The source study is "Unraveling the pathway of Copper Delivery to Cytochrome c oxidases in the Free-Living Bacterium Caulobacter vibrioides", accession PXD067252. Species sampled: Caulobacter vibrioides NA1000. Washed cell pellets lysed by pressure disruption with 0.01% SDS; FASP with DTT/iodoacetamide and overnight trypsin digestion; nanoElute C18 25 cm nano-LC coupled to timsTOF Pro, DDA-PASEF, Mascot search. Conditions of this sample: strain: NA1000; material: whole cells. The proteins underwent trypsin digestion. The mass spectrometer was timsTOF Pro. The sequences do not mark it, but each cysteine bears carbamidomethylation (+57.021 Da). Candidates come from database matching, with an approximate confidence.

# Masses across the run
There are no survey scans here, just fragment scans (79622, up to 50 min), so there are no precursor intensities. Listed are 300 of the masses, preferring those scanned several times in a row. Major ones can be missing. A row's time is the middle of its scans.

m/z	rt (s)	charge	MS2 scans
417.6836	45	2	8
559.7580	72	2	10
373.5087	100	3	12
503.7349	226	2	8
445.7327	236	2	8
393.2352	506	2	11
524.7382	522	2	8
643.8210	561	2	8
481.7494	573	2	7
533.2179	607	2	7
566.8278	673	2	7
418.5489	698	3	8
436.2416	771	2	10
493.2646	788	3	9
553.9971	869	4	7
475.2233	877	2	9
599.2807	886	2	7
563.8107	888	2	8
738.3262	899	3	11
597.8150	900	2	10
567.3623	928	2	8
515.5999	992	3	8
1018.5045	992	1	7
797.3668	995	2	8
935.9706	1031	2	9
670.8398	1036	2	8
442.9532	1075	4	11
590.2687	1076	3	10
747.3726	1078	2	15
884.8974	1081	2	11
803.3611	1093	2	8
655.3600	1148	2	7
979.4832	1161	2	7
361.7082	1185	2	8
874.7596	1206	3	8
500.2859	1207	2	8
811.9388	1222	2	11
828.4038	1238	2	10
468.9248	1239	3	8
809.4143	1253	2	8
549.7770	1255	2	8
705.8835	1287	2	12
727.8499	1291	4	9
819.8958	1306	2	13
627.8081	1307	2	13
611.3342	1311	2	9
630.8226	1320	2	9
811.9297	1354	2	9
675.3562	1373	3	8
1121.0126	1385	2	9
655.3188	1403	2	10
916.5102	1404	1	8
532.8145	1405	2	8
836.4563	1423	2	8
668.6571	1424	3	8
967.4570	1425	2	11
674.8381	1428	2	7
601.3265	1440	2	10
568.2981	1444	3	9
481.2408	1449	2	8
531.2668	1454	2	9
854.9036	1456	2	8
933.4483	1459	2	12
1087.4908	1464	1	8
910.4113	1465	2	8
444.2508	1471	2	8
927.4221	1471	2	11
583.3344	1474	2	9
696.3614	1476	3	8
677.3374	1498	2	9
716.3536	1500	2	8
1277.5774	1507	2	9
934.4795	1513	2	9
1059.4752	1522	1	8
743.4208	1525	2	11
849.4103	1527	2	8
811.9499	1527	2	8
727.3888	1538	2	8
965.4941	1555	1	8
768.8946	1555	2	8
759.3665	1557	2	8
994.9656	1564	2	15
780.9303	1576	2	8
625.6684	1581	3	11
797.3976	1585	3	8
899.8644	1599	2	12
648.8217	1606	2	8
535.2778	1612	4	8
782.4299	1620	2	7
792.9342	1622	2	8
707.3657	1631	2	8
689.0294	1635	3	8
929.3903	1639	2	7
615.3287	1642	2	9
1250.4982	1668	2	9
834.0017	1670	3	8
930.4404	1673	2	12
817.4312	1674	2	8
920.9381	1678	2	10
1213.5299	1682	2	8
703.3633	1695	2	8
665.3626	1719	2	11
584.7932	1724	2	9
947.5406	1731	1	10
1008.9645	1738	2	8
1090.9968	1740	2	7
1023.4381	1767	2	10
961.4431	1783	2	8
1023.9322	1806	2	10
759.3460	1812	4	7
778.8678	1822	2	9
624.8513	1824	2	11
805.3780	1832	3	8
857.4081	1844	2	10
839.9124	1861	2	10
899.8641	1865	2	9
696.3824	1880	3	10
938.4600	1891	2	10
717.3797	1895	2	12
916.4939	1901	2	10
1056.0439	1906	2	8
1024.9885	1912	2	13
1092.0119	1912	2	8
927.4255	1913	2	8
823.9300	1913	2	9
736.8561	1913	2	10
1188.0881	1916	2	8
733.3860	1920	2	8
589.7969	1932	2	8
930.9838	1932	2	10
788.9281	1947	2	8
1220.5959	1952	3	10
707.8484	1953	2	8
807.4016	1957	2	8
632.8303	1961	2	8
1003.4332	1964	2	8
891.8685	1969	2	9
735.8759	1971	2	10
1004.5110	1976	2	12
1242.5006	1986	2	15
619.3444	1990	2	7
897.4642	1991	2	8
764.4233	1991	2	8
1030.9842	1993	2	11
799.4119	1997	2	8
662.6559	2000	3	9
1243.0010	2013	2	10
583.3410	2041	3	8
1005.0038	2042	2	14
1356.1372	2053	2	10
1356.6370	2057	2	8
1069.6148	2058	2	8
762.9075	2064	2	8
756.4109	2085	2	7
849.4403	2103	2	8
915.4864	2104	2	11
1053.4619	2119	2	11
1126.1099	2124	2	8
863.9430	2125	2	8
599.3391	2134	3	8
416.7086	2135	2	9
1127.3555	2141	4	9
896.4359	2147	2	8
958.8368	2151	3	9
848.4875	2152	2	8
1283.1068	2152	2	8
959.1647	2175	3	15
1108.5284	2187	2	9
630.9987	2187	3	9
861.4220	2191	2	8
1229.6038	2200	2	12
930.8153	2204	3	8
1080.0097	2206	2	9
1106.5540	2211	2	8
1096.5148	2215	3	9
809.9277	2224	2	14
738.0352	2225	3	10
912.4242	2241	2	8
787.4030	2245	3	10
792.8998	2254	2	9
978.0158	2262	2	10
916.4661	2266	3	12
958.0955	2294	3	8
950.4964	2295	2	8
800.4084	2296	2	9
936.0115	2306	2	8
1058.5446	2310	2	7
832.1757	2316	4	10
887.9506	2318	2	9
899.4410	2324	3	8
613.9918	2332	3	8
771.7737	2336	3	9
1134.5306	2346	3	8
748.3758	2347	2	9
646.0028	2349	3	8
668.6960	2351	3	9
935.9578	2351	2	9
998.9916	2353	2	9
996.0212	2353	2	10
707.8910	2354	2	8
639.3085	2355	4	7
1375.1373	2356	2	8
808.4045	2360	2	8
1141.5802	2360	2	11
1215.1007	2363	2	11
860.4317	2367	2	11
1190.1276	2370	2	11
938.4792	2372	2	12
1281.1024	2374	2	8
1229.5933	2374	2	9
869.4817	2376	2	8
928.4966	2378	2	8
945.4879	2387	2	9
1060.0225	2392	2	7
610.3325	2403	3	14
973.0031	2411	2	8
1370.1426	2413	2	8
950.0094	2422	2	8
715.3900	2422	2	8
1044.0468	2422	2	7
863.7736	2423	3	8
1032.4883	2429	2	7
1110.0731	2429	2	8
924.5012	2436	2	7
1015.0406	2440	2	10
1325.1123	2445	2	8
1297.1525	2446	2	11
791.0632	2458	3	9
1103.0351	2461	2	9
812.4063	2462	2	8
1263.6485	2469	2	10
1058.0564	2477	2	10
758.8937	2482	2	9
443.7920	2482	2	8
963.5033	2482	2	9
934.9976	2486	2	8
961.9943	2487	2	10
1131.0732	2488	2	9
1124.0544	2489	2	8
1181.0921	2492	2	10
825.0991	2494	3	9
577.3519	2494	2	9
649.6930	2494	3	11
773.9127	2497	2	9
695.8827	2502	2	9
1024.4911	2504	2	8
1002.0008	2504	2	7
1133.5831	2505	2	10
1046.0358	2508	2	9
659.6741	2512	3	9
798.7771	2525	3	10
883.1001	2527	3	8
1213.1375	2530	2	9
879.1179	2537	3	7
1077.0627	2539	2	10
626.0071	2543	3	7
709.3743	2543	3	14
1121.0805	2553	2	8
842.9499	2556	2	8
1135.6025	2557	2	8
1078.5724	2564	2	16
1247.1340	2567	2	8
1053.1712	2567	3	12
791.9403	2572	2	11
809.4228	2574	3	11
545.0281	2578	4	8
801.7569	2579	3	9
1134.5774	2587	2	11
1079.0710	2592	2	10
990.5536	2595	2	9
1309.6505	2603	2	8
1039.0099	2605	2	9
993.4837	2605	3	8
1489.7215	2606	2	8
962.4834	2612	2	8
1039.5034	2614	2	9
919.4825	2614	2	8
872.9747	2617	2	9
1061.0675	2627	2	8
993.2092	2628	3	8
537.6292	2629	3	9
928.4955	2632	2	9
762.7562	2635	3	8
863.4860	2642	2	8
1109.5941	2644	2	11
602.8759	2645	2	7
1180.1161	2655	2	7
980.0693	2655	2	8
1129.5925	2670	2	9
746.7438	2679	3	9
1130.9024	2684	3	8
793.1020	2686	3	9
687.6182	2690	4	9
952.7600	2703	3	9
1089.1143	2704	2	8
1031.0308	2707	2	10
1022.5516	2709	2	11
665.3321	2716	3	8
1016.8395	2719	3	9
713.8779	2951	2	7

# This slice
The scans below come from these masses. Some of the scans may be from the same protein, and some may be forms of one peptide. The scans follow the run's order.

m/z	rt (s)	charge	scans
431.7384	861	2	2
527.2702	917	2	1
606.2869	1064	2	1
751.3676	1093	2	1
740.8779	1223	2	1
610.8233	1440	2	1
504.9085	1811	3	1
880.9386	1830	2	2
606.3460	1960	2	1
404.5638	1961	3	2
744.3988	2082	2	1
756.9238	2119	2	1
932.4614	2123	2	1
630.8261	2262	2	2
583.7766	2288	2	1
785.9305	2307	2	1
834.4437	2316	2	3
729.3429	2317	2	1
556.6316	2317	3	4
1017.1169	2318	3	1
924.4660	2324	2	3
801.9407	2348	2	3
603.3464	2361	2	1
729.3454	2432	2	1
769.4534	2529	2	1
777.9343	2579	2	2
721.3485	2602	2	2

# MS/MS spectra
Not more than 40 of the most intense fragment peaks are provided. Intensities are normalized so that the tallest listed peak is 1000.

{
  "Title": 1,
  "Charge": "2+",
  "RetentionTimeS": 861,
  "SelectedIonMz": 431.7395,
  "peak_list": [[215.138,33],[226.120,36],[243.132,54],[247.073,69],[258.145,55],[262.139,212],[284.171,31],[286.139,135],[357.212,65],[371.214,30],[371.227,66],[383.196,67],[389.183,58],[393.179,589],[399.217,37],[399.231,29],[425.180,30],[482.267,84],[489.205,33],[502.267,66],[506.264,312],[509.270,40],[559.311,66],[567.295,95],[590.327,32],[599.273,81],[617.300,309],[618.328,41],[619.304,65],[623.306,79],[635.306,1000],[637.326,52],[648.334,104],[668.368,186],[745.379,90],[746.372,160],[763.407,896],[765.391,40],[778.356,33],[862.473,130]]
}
First choice: VKEIMDK (0.99)
From: HesB protein family (CCNA_01934, A0A0H3C942)
Peaks accounted for: 262.139 is y2+, 393.179 is y3+, 506.264 is y4+, 635.306 is y5+, 763.407 is y6+, 357.212 is b3+, 617.300 is y5-H2O+, 746.372 is y6-NH3+, 862.473 is prec+, 215.138 is internal EI-CO, 243.132 is internal EI, 247.073 is internal MD, 258.145 is internal KE, 371.227 is internal KEI, 502.267 is internal KEIM

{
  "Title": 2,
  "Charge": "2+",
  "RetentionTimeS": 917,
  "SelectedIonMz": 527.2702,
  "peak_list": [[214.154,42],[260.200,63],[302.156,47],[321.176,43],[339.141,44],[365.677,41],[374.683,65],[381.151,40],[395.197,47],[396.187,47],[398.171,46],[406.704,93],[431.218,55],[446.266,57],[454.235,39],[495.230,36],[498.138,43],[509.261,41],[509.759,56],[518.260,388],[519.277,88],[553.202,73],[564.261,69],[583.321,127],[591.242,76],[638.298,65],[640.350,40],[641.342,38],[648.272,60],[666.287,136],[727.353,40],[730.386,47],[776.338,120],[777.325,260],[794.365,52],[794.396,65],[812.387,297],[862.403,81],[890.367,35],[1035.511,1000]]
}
First choice: QLGDGHGEIK (0.99)
From: IAA acetyltransferase (CCNA_02074, A0A0H3C9G2)
Peaks accounted for: 260.200 is y2+, 446.266 is y4+, 583.321 is y5+, 640.350 is y6+, 406.704 is y8++, 794.396 is y8-H2O+, 454.235 is y9-H2O++, 776.338 is b8-H2O+, 777.325 is b8-NH3+, 214.154 is a2+

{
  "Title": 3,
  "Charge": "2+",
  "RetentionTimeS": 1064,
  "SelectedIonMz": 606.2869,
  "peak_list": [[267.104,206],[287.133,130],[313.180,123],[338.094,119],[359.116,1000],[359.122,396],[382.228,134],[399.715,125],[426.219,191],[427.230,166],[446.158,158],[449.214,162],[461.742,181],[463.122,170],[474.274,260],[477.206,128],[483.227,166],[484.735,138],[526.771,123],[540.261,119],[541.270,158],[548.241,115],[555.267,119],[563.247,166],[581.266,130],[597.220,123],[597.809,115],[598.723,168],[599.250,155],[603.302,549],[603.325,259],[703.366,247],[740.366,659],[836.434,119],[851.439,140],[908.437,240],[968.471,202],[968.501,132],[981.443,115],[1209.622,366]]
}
First choice: DQDIHEGIER (0.99)
From: Antitoxin SocA (socA, A0A0H3CCP8)
Peaks accounted for: 474.274 is y4+, 603.302 is y5+, 740.366 is y6+, 427.230 is y7++, 968.471 is y8+, 484.735 is y8++, 359.122 is b3+, 287.133 is y2-NH3+, 836.434 is y7-NH3+, 540.261 is y9-NH3++

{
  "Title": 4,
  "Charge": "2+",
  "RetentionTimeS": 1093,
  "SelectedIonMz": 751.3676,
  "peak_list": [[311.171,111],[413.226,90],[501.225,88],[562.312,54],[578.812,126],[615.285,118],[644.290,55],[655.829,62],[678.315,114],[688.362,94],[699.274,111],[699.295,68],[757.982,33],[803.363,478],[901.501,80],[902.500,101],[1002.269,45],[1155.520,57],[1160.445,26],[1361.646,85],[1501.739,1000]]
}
First choice: no confident match

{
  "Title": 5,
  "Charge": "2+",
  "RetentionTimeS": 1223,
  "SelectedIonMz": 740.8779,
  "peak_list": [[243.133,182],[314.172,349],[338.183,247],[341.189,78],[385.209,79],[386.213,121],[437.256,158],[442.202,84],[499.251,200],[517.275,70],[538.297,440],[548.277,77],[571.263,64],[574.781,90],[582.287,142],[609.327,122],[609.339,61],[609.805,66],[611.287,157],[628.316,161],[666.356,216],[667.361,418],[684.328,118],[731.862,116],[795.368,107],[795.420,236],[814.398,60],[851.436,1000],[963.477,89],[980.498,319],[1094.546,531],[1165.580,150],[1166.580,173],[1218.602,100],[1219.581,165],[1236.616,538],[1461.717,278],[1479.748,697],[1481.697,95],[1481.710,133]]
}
First choice: no reliable match
A peptide near this m/z would explain some peaks: IEAANQGQGATVYR, 2+, precursor 739.37. Ions: 243.133 is b2+, 314.172 is b3+, 338.183 is y2+, 385.209 is b4+, 499.251 is b5+, 538.297 is y4+, 609.339 is y5+, 666.356 is y6+, 684.328 is b7+, 851.436 is y8+

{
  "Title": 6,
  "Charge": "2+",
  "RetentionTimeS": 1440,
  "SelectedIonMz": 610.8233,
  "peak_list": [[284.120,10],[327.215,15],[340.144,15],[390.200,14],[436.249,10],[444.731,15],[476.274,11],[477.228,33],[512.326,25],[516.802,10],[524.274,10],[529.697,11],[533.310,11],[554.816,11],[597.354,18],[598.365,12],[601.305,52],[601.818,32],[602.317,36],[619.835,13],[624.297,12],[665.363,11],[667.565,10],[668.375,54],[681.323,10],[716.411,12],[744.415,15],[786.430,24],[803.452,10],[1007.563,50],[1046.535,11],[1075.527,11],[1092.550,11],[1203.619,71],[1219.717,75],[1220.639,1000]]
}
First choice: RGLNVGFSGGEK (0.90)
From: ATP-dependent transporter SufC (sufC, A0A0H3C8K7)
Peaks accounted for: 390.200 is y4+, 477.228 is y5+, 624.297 is y6+, 681.323 is y7+, 327.215 is b3+, 597.354 is b6+, 744.415 is b7+, 444.731 is b9++, 1046.535 is y11-H2O+, 601.818 is prec-H2O++, 602.317 is prec-NH3++, 1220.639 is prec+

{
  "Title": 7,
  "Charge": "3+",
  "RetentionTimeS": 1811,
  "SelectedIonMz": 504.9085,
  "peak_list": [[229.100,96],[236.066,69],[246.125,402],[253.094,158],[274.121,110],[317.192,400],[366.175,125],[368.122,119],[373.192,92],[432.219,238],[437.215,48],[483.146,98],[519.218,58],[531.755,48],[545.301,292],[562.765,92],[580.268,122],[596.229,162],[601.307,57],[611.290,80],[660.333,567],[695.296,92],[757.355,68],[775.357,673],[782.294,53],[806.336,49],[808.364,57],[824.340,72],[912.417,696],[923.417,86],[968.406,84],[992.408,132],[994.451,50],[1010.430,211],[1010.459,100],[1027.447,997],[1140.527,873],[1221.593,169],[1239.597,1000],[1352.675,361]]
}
First choice: CLVLDHDDLDAAR (0.99)
From: YbjN domain-containing protein (CCNA_00867, A0A0H3C5S4)
Peaks accounted for: 317.192 is y3+, 432.219 is y4+, 545.301 is y5+, 660.333 is y6+, 775.357 is y7+, 912.417 is y8+, 1027.447 is y9+, 1140.527 is y10+, 1239.597 is y11+, 1352.675 is y12+, 274.121 is b2+, 373.192 is b3+, 601.307 is b5+, 968.406 is b8+, 757.355 is y7-H2O+, 1010.430 is y9-NH3+, 1221.593 is y11-H2O+, 611.290 is y11-H2O++, 246.125 is a2+, 253.094 is internal DH, 366.175 is internal LDH, 368.122 is internal DHD, 483.146 is internal DHDD

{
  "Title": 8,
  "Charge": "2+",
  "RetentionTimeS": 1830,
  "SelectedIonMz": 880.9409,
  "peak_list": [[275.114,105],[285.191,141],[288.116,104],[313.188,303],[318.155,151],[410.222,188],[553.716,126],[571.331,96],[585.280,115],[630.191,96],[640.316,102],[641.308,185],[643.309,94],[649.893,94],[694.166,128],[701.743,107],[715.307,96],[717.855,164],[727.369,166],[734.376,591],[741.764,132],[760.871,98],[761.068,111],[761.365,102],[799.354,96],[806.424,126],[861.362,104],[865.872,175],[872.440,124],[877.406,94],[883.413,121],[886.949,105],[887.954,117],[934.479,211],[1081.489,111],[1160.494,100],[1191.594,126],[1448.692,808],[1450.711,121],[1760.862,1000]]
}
First choice: AVAAPCASVEAPTPYTR (0.90)
From: Tryptophan halogenase (CCNA_02896, A0A0H3CBS9)
Peaks accounted for: 734.376 is y6+, 934.479 is y8+, 1191.594 is y11+, 1448.692 is y13+, 313.188 is b4+, 641.308 is b7+, 285.191 is a4+, 1760.862 is prec+

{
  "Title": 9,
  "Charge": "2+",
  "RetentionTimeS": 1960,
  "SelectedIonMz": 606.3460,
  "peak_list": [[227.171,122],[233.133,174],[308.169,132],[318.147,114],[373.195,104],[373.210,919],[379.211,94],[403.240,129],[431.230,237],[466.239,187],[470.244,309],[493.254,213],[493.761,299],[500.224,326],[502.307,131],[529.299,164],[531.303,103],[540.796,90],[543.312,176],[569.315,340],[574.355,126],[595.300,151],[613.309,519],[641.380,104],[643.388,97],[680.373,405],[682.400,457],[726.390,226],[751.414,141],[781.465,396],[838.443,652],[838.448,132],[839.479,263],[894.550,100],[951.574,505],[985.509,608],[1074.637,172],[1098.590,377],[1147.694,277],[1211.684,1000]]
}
First choice: LLFSAHGLPEK (0.99)
From: Ferrochelatase (hemH, B8GW40)
Peaks accounted for: 373.210 is y3+, 543.312 is y5+, 680.373 is y6+, 751.414 is y7+, 838.443 is y8+, 985.509 is y9+, 493.254 is y9++, 1098.590 is y10+, 726.390 is b7+, 839.479 is b8+, 540.796 is y10-H2O++, 1211.684 is prec+, 308.169 is internal HGL, 379.211 is internal AHGL

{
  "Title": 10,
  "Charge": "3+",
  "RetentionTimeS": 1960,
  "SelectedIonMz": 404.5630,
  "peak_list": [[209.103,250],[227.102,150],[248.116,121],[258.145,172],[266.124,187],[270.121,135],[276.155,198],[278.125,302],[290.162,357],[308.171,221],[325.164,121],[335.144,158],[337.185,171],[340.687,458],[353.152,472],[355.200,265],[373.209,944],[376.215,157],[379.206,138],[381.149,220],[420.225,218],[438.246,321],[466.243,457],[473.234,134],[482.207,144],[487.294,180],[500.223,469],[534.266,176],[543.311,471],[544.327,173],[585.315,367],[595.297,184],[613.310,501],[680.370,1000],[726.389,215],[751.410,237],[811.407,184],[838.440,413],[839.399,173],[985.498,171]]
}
Same neutral mass as scan 9, in a different charge state and at about the same time. The peaks in common include that scan's b7+, y3+, y5+, y6+, y7+, y8+ and y9+.
First choice: LLFSAHGLPEK (0.99)
From: Ferrochelatase (hemH, B8GW40)
Peaks accounted for: 276.155 is y2+, 373.209 is y3+, 543.311 is y5+, 680.370 is y6+, 340.687 is y6++, 751.410 is y7+, 376.215 is y7++, 838.440 is y8+, 985.498 is y9+, 726.389 is b7+, 258.145 is y2-H2O+, 355.200 is y3-H2O+, 209.103 is internal AH, 227.102 is internal PE, 266.124 is internal AHG, 308.171 is internal HGL, 379.206 is internal AHGL

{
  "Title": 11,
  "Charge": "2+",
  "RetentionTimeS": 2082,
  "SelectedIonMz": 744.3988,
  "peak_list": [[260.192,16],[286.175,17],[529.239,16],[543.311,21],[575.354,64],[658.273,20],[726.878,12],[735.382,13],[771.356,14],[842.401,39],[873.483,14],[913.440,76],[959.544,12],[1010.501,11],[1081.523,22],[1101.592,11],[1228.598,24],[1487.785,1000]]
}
First choice: ARGEDEIAAPAFLK (0.99)
From: ATP-dependent transporter SufC (sufC, A0A0H3C8K7)
Peaks accounted for: 260.192 is y2+, 575.354 is y5+, 959.544 is y9+, 529.239 is b5+, 658.273 is b6+, 771.356 is b7+, 842.401 is b8+, 913.440 is b9+, 1010.501 is b10+, 1081.523 is b11+, 1228.598 is b12+, 735.382 is prec-H2O++, 1487.785 is prec+

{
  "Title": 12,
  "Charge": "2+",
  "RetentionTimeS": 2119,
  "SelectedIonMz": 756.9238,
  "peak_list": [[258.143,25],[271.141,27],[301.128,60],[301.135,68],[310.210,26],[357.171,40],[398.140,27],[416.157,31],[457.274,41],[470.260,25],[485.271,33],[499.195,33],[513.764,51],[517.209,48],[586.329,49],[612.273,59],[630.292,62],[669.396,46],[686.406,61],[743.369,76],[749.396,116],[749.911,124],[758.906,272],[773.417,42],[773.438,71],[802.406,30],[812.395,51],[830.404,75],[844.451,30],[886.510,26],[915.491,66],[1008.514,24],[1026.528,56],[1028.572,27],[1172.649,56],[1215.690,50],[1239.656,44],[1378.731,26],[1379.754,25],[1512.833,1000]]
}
First choice: KGGELIAAAGIEIDR (0.90)
From: 2,3-bisphosphoglycerate-dependent phosphoglycerate mutase (gpmA, B8GYN6)
Peaks accounted for: 773.417 is y7+, 844.451 is y8+, 915.491 is y9+, 1028.572 is y10+, 485.271 is b5+, 669.396 is b7+, 457.274 is a5+, 1512.833 is prec+

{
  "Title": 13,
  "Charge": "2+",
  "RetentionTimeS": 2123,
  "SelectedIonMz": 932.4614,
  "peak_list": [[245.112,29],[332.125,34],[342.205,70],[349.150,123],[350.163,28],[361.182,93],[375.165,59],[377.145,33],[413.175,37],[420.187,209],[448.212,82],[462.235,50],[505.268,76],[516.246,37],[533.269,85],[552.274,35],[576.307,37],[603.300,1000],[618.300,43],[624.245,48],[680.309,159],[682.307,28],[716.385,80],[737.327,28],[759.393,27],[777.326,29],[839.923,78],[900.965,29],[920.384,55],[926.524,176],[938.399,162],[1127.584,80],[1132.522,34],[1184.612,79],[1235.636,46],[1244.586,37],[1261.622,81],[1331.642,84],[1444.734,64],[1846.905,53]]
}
First choice: ANYAIM(ox)GGGSPLLPETEK (0.99)
From: Ferrochelatase (hemH, B8GW40)
Peaks accounted for: 603.300 is y5+, 716.385 is y6+, 926.524 is y8+, 1127.584 is y11+, 1184.612 is y12+, 1331.642 is y13+, 1444.734 is y14+, 839.923 is y16++, 349.150 is b3+, 420.187 is b4+, 533.269 is b5+, 680.309 is b6+, 737.327 is b7+, 938.399 is b10+, 1261.622 is b13+, 332.125 is b3-NH3+, 516.246 is b5-NH3+, 777.326 is b8-NH3+, 920.384 is b10-H2O+, 1244.586 is b13-NH3+, 462.235 is internal NYAI

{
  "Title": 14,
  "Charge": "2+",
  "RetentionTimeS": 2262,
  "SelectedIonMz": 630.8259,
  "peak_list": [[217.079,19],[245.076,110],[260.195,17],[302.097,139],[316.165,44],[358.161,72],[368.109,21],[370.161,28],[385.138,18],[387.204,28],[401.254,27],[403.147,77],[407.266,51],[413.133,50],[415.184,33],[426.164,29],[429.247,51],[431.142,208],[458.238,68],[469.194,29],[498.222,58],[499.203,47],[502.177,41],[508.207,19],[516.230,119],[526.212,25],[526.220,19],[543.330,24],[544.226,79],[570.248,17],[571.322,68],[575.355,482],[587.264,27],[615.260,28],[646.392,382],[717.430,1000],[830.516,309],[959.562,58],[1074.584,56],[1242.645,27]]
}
Relative to scan 11, the neutral mass is about 227.15 Da lighter. Recurring here: that scan's y2+, y5+ and y9+. Moved by the same mass: that scan's b5+ to 302.097 (b3+ here), b8+ to 615.260 (b6+ here).
First choice: GEDEIAAPAFLK (0.99)
From: ATP-dependent transporter SufC (sufC, A0A0H3C8K7)
Peaks accounted for: 260.195 is y2+, 407.266 is y3+, 575.355 is y5+, 646.392 is y6+, 717.430 is y7+, 830.516 is y8+, 959.562 is y9+, 1074.584 is y10+, 302.097 is b3+, 431.142 is b4+, 544.226 is b5+, 615.260 is b6+, 413.133 is b4-H2O+, 526.212 is b5-H2O+, 403.147 is a4+, 516.230 is a5+, 587.264 is a6+, 245.076 is internal ED, 316.165 is internal PAF, 358.161 is internal DEI, 387.204 is internal APAF, 429.247 is internal PAFL

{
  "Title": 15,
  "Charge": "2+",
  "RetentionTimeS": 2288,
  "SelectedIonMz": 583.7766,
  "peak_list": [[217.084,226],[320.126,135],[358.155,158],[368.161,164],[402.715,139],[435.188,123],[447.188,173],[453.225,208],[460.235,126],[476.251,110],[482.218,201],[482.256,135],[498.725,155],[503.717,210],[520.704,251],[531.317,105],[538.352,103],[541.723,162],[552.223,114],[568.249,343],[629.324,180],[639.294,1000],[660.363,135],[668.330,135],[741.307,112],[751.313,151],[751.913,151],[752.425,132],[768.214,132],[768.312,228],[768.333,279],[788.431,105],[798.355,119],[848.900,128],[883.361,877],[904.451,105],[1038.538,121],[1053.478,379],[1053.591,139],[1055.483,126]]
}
First choice: LGLDEADFMR (0.99)
From: Tryptophan halogenase (CCNA_02896, A0A0H3CBS9)
Peaks accounted for: 453.225 is y3+, 568.249 is y4+, 639.294 is y5+, 768.333 is y6+, 883.361 is y7+, 498.725 is y8++, 1053.478 is y9+, 751.313 is y6-NH3+

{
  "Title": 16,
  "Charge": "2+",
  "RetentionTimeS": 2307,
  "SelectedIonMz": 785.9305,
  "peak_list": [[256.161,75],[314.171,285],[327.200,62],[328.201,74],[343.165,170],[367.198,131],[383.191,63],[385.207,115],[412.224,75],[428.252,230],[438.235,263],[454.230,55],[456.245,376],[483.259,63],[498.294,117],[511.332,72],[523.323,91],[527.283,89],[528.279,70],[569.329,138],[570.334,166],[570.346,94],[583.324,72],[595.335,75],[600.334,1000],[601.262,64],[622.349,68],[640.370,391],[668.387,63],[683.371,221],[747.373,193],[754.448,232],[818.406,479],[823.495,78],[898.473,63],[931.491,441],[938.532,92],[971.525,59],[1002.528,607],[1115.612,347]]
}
First choice: ALEAALALAM(ox)PGVEAK (0.99)
From: Ferrochelatase (hemH, B8GW40)
Peaks accounted for: 600.334 is y6+, 747.373 is y7+, 818.406 is y8+, 931.491 is y9+, 1002.528 is y10+, 1115.612 is y11+, 314.171 is b3+, 385.207 is b4+, 456.245 is b5+, 569.329 is b6+, 640.370 is b7+, 971.525 is b10+, 428.252 is y4-H2O+, 683.371 is y7-CH4SO+, 938.532 is y10-CH4SO+, 367.198 is b4-H2O+, 438.235 is b5-H2O+, 622.349 is b7-H2O+, 327.200 is internal AALA, 383.191 is internal PGVE, 454.230 is internal PGVEA

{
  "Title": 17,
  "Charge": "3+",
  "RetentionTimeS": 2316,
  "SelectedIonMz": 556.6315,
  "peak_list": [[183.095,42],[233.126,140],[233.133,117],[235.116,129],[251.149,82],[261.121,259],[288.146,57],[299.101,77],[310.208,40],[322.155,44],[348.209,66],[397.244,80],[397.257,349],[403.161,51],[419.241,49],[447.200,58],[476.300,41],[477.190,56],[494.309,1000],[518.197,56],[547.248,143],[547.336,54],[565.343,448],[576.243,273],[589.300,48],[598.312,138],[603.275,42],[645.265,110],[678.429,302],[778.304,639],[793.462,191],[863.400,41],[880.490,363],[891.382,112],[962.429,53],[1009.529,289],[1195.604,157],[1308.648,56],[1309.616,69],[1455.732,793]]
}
First choice: VLPYWESDIAPHLK (0.99)
From: 2,3-bisphosphoglycerate-dependent phosphoglycerate mutase (gpmA, B8GYN6)
Peaks accounted for: 397.257 is y3+, 494.309 is y4+, 565.343 is y5+, 678.429 is y6+, 793.462 is y7+, 880.490 is y8+, 1009.529 is y9+, 1195.604 is y10+, 598.312 is y10++, 1455.732 is y12+, 310.208 is b3+, 476.300 is y4-H2O+, 589.300 is y10-H2O++, 251.149 is internal HL, 261.121 is internal PY, 403.161 is internal WES, 419.241 is internal IAPH, 447.200 is internal PYW, 576.243 is internal PYWE, 778.304 is internal PYWESD

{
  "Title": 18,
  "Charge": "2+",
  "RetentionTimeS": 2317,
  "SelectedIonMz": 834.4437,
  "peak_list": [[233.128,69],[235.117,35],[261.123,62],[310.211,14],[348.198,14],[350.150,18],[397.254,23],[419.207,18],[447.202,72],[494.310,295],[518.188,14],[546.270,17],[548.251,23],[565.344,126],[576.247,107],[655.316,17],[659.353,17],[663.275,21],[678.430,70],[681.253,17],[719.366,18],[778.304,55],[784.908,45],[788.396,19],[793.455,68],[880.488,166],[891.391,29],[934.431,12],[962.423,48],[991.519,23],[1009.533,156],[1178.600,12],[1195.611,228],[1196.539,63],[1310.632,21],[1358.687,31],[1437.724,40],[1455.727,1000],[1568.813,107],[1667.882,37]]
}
Same neutral mass as scan 17, in a different charge state and at about the same time. Shared peaks include scan 17's y4+, y5+, y6+, y7+, y8+, y9+, y10+ and y12+.
First choice: VLPYWESDIAPHLK (0.99)
From: 2,3-bisphosphoglycerate-dependent phosphoglycerate mutase (gpmA, B8GYN6)
Peaks accounted for: 397.254 is y3+, 494.310 is y4+, 565.344 is y5+, 678.430 is y6+, 793.455 is y7+, 880.488 is y8+, 1009.533 is y9+, 1195.611 is y10+, 1358.687 is y11+, 1455.727 is y12+, 1568.813 is y13+, 784.908 is y13++, 310.211 is b3+, 659.353 is b5+, 788.396 is b6+, 991.519 is y9-H2O+, 1437.724 is y12-H2O+, 719.366 is y12-H2O++, 1667.882 is prec+, 233.128 is internal PY-CO, 235.117 is internal PH, 261.123 is internal PY, 350.150 is internal YW, 447.202 is internal PYW, 518.188 is internal WESD, 576.247 is internal PYWE, 663.275 is internal PYWES, 778.304 is internal PYWESD

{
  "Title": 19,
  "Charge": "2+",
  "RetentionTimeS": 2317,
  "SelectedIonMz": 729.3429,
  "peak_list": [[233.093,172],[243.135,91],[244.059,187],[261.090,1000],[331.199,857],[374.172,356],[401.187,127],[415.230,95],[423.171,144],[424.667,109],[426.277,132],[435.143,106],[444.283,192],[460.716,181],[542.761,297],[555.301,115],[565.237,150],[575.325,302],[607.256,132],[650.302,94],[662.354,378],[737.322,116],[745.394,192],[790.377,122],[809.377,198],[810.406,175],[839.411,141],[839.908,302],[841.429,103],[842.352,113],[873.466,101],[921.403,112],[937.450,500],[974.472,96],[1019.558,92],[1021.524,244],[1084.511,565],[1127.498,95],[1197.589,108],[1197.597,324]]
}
First choice: MEIFQM(ox)SMLSPK (0.99)
From: ATP-dependent transporter SufC (sufC, A0A0H3C8K7)
Peaks accounted for: 331.199 is y3+, 444.283 is y4+, 575.325 is y5+, 662.354 is y6+, 809.377 is y7+, 937.450 is y8+, 1084.511 is y9+, 542.761 is y9++, 1197.597 is y10+, 261.090 is b2+, 374.172 is b3+, 1127.498 is b9+, 426.277 is y4-H2O+, 745.394 is y7-CH4SO+, 460.716 is y8-NH3++, 233.093 is a2+, 243.135 is internal EI, 423.171 is internal FQM(ox)

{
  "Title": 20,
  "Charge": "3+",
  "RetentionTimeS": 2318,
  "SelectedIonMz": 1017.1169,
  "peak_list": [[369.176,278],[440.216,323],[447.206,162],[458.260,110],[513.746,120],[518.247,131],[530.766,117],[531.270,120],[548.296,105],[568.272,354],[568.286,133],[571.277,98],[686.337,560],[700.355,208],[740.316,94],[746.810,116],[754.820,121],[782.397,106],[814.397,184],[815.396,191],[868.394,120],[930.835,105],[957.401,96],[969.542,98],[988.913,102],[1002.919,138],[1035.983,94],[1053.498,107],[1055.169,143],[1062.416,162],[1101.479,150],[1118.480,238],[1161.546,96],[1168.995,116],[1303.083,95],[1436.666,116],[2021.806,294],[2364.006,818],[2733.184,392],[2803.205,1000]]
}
First choice: FVFHNPNETDACGCGESVTIQPAAEALD (0.90)
From: HesB protein family (CCNA_01934, A0A0H3C942)
Peaks accounted for: 447.206 is y4+, 518.247 is y5+, 686.337 is y7+, 814.397 is y8+, 531.270 is b4+, 2021.806 is b18+, 1118.480 is b20++, 2364.006 is b21+, 2803.205 is b26+, 571.277 is y6-H2O+, 369.176 is internal PAAE, 440.216 is internal PAAEA, 815.396 is y8+ 13C

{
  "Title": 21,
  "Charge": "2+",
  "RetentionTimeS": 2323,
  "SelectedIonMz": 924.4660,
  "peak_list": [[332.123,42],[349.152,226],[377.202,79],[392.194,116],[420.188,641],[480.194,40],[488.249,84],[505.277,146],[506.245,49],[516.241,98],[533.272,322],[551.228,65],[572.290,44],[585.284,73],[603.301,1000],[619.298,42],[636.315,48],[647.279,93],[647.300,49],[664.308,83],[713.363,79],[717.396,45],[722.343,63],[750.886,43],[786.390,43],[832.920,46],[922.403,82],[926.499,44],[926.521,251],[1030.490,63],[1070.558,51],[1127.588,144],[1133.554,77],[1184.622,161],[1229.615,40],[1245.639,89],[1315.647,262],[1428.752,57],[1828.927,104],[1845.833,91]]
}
Compared with scan 13, this peptide measures about 15.99 Da lighter. Recurring here: scan 13's b3+, b4+, b5+, y5+, y8+, y11+ and y12+. Moved by the same mass: that scan's b6+ to 664.308, b10+ to 922.403, b13+ to 1245.639, y13+ to 1315.647, y14+ to 1428.752.
First choice: ANYAIMGGGSPLLPETEK (0.99)
From: Ferrochelatase (hemH, B8GW40)
Peaks accounted for: 377.202 is y3+, 506.245 is y4+, 603.301 is y5+, 926.521 is y8+, 1070.558 is y10+, 1127.588 is y11+, 1184.622 is y12+, 1315.647 is y13+, 1428.752 is y14+, 349.152 is b3+, 420.188 is b4+, 533.272 is b5+, 664.308 is b6+, 922.403 is b10+, 1245.639 is b13+, 585.284 is y5-H2O+, 332.123 is b3-NH3+, 516.241 is b5-NH3+, 647.279 is b6-NH3+, 392.194 is a4+, 505.277 is a5+, 636.315 is a6+

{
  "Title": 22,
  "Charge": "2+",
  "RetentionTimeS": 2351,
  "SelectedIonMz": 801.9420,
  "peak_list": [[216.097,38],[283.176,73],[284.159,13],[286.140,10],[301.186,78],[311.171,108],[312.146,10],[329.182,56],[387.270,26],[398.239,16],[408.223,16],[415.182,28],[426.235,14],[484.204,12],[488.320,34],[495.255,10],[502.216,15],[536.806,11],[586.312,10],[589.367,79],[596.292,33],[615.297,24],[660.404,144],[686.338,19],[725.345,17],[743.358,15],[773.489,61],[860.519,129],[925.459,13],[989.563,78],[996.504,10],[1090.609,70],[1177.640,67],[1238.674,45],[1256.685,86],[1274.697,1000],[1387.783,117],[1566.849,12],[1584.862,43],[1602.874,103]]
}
First choice: GASLPSTESLATTLVR (0.99)
From: 2,3-bisphosphoglycerate-dependent phosphoglycerate mutase (gpmA, B8GYN6)
Peaks accounted for: 387.270 is y3+, 488.320 is y4+, 589.367 is y5+, 660.404 is y6+, 773.489 is y7+, 860.519 is y8+, 989.563 is y9+, 1090.609 is y10+, 1177.640 is y11+, 1274.697 is y12+, 1387.783 is y13+, 216.097 is b3+, 329.182 is b4+, 426.235 is b5+, 743.358 is b8+, 536.806 is y10-H2O++, 1256.685 is y12-H2O+, 311.171 is b4-H2O+, 408.223 is b5-H2O+, 495.255 is b6-H2O+, 725.345 is b8-H2O+, 925.459 is b10-H2O+, 996.504 is b11-H2O+, 301.186 is a4+, 398.239 is a5+, 1602.874 is prec+, 286.140 is internal PST, 415.182 is internal PSTE, 502.216 is internal PSTES, 615.297 is internal PSTESL

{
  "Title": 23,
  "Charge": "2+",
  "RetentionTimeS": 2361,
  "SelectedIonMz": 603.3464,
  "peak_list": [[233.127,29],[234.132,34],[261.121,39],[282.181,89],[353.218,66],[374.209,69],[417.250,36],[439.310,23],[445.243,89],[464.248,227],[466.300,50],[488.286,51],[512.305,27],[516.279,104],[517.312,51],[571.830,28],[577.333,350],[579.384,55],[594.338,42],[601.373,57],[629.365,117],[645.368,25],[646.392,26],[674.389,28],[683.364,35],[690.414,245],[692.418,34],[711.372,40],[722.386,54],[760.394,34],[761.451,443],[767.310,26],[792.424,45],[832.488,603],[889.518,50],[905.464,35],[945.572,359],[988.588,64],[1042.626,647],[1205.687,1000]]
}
First choice: YPLAALISTTR (0.99)
From: Ferrochelatase (hemH, B8GW40)
Peaks accounted for: 464.248 is y4+, 577.333 is y5+, 690.414 is y6+, 761.451 is y7+, 832.488 is y8+, 945.572 is y9+, 1042.626 is y10+, 261.121 is b2+, 374.209 is b3+, 445.243 is b4+, 516.279 is b5+, 629.365 is b6+, 233.127 is a2+, 417.250 is a4+, 488.286 is a5+, 601.373 is a6+, 594.338 is prec-H2O++, 1205.687 is prec+, 282.181 is internal PLA, 353.218 is internal PLAA, 466.300 is internal PLAAL, 579.384 is internal PLAALI

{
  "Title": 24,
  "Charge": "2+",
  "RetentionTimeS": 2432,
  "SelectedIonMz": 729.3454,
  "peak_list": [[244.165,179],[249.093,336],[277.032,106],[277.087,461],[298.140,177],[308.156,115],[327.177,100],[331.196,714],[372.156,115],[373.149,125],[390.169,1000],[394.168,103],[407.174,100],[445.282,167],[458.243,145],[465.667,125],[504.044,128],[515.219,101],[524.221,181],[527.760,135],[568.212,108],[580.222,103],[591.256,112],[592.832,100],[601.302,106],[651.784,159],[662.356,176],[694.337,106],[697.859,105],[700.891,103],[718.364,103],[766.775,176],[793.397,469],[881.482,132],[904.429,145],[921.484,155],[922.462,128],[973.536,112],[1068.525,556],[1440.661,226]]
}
First choice: M(ox)EIFQMSMLSPK (0.99)
From: ATP-dependent transporter SufC (sufC, A0A0H3C8K7)
Peaks accounted for: 244.165 is y2+, 331.196 is y3+, 662.356 is y6+, 793.397 is y7+, 1068.525 is y9+, 277.087 is b2+, 390.169 is b3+, 904.429 is y8-NH3+, 372.156 is b3-H2O+, 601.302 is b5-CH4SO+, 249.093 is a2+, 407.174 is internal FQM

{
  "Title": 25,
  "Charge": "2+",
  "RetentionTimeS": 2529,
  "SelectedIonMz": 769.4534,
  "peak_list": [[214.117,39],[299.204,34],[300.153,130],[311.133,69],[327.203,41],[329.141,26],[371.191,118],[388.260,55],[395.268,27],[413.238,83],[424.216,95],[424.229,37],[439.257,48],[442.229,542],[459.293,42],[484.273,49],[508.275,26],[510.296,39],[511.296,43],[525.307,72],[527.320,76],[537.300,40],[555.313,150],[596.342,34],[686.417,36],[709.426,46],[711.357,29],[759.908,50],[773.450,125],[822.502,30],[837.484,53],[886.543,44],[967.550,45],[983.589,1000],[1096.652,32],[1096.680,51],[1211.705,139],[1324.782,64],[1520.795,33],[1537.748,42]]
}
First choice: AAALDIPISNLALQK (0.99)
From: Antitoxin SocA (socA, A0A0H3CCP8)
Peaks accounted for: 388.260 is y3+, 459.293 is y4+, 686.417 is y6+, 773.450 is y7+, 886.543 is y8+, 983.589 is y9+, 1096.680 is y10+, 1211.705 is y11+, 1324.782 is y12+, 214.117 is b3+, 327.203 is b4+, 442.229 is b5+, 555.313 is b6+, 424.216 is b5-H2O+, 537.300 is b6-H2O+, 527.320 is a6+, 300.153 is internal ALD, 371.191 is internal AALD, 413.238 is internal ALDI, 439.257 is internal LDIP, 525.307 is internal PISNL, 596.342 is internal PISNLA

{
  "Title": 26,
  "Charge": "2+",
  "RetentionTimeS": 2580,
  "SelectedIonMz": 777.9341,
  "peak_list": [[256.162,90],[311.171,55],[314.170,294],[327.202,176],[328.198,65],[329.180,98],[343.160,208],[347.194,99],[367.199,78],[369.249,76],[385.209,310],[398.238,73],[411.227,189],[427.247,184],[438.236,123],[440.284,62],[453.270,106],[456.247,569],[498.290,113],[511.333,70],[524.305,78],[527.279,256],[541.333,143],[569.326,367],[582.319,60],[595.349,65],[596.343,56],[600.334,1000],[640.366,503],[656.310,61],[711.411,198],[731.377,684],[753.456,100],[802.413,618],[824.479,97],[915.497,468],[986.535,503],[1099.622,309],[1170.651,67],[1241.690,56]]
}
Relative to scan 16, this peptide measures about 15.99 Da lighter. Shared peaks include that scan's b3+, b4+, b5+, b6+, b7+ and y6+. Shifted by that mass: that scan's y7+ to 731.377, y8+ to 802.413, y9+ to 915.497, y10+ to 986.535, y11+ to 1099.622.
First choice: ALEAALALAMPGVEAK (0.99)
From: Ferrochelatase (hemH, B8GW40)
Peaks accounted for: 347.194 is y3+, 600.334 is y6+, 731.377 is y7+, 802.413 is y8+, 915.497 is y9+, 986.535 is y10+, 1099.622 is y11+, 1170.651 is y12+, 1241.690 is y13+, 314.170 is b3+, 385.209 is b4+, 456.247 is b5+, 569.326 is b6+, 640.366 is b7+, 753.456 is b8+, 824.479 is b9+, 329.180 is y3-H2O+, 582.319 is y6-H2O+, 367.199 is b4-H2O+, 438.236 is b5-H2O+, 541.333 is a6+, 327.202 is internal AALA, 369.249 is internal ALAL

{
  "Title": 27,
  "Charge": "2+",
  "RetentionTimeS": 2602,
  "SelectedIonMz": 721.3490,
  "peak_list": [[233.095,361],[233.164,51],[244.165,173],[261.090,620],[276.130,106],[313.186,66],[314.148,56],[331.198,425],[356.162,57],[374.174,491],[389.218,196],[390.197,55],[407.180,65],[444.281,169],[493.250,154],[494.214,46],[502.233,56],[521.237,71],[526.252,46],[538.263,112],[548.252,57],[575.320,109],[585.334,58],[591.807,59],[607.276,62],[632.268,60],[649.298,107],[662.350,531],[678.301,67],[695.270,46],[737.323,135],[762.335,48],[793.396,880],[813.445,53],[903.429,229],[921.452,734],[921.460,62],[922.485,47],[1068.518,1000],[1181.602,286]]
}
Compared with scan 19, the neutral mass is about 15.99 Da lighter. Shared peaks include scan 19's b2+, b3+, y3+, y4+, y5+ and y6+. Shifted by that mass: that scan's y7+ to 793.396, y8+ to 921.452, y9+ to 1068.518, y10+ to 1181.602.
First choice: MEIFQMSMLSPK (0.99)
From: ATP-dependent transporter SufC (sufC, A0A0H3C8K7)
Peaks accounted for: 244.165 is y2+, 331.198 is y3+, 444.281 is y4+, 575.320 is y5+, 662.350 is y6+, 793.396 is y7+, 921.452 is y8+, 1068.518 is y9+, 1181.602 is y10+, 261.090 is b2+, 374.174 is b3+, 521.237 is b4+, 649.298 is b5+, 313.186 is y3-H2O+, 903.429 is y8-H2O+, 526.252 is y9-NH3++, 356.162 is b3-H2O+, 632.268 is b5-NH3+, 762.335 is b6-H2O+, 233.095 is a2+, 493.250 is a4+, 389.218 is internal IFQ

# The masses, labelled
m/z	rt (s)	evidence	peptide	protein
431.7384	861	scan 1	VKEIMDK	HesB protein family (A0A0H3C942)
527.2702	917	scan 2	QLGDGHGEIK	IAA acetyltransferase (A0A0H3C9G2)
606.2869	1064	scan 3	DQDIHEGIER	socA
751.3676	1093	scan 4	not assigned	-
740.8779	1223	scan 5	not assigned	-
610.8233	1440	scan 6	RGLNVGFSGGEK	sufC
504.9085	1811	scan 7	CLVLDHDDLDAAR	YbjN domain-containing protein (A0A0H3C5S4)
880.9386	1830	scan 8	AVAAPCASVEAPTPYTR	Tryptophan halogenase (A0A0H3CBS9)
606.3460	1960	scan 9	LLFSAHGLPEK	hemH
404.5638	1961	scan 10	LLFSAHGLPEK	hemH
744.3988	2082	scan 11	ARGEDEIAAPAFLK	sufC
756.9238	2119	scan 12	KGGELIAAAGIEIDR	gpmA
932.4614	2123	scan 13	ANYAIM(ox)GGGSPLLPETEK	hemH
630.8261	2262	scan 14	GEDEIAAPAFLK	sufC
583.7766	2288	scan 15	LGLDEADFMR	Tryptophan halogenase (A0A0H3CBS9)
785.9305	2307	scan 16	ALEAALALAM(ox)PGVEAK	hemH
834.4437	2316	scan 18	VLPYWESDIAPHLK	gpmA
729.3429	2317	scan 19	MEIFQM(ox)SMLSPK	sufC
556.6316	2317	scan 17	VLPYWESDIAPHLK	gpmA
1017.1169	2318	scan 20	FVFHNPNETDACGCGESVTIQPAAEALD	HesB protein family (A0A0H3C942)
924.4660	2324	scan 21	ANYAIMGGGSPLLPETEK	hemH
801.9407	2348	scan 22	GASLPSTESLATTLVR	gpmA
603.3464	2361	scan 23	YPLAALISTTR	hemH
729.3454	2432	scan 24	M(ox)EIFQMSMLSPK	sufC
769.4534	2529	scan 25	AAALDIPISNLALQK	socA
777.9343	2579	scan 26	ALEAALALAMPGVEAK	hemH
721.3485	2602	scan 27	MEIFQMSMLSPK	sufC

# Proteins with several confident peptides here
- Scans 1 and 20: 2 peptides of HesB protein family (CCNA_01934, A0A0H3C942). These scans cover residues 30-36 and 106-133 of its 133 residues.
- Scans 3 and 25: 2 peptides of Antitoxin SocA (socA, A0A0H3CCP8). These scans cover residues 24-38 and 106-115 of its 188 residues.
- Scans 6, 11, 14, 19, 24 and 27: 4 peptides of ATP-dependent transporter SufC (sufC, A0A0H3C8K7). These scans cover residues 109-122, 140-151 and 154-165 of its 249 residues.
- Scans 8 and 15: 2 peptides of Tryptophan halogenase (CCNA_02896, A0A0H3CBS9). These scans cover residues 62-71 and 244-260 of its 502 residues.
- Scans 9, 10, 13, 16, 21, 23 and 26: 4 peptides of Ferrochelatase (hemH, B8GW40). These scans cover residues 43-53, 59-76, 80-95 and 188-198 of its 347 residues.
- Scans 12, 17, 18 and 22: 3 peptides of 2,3-bisphosphoglycerate-dependent phosphoglycerate mutase (gpmA, B8GYN6). These scans cover residues 38-52 and 140-169 of its 237 residues.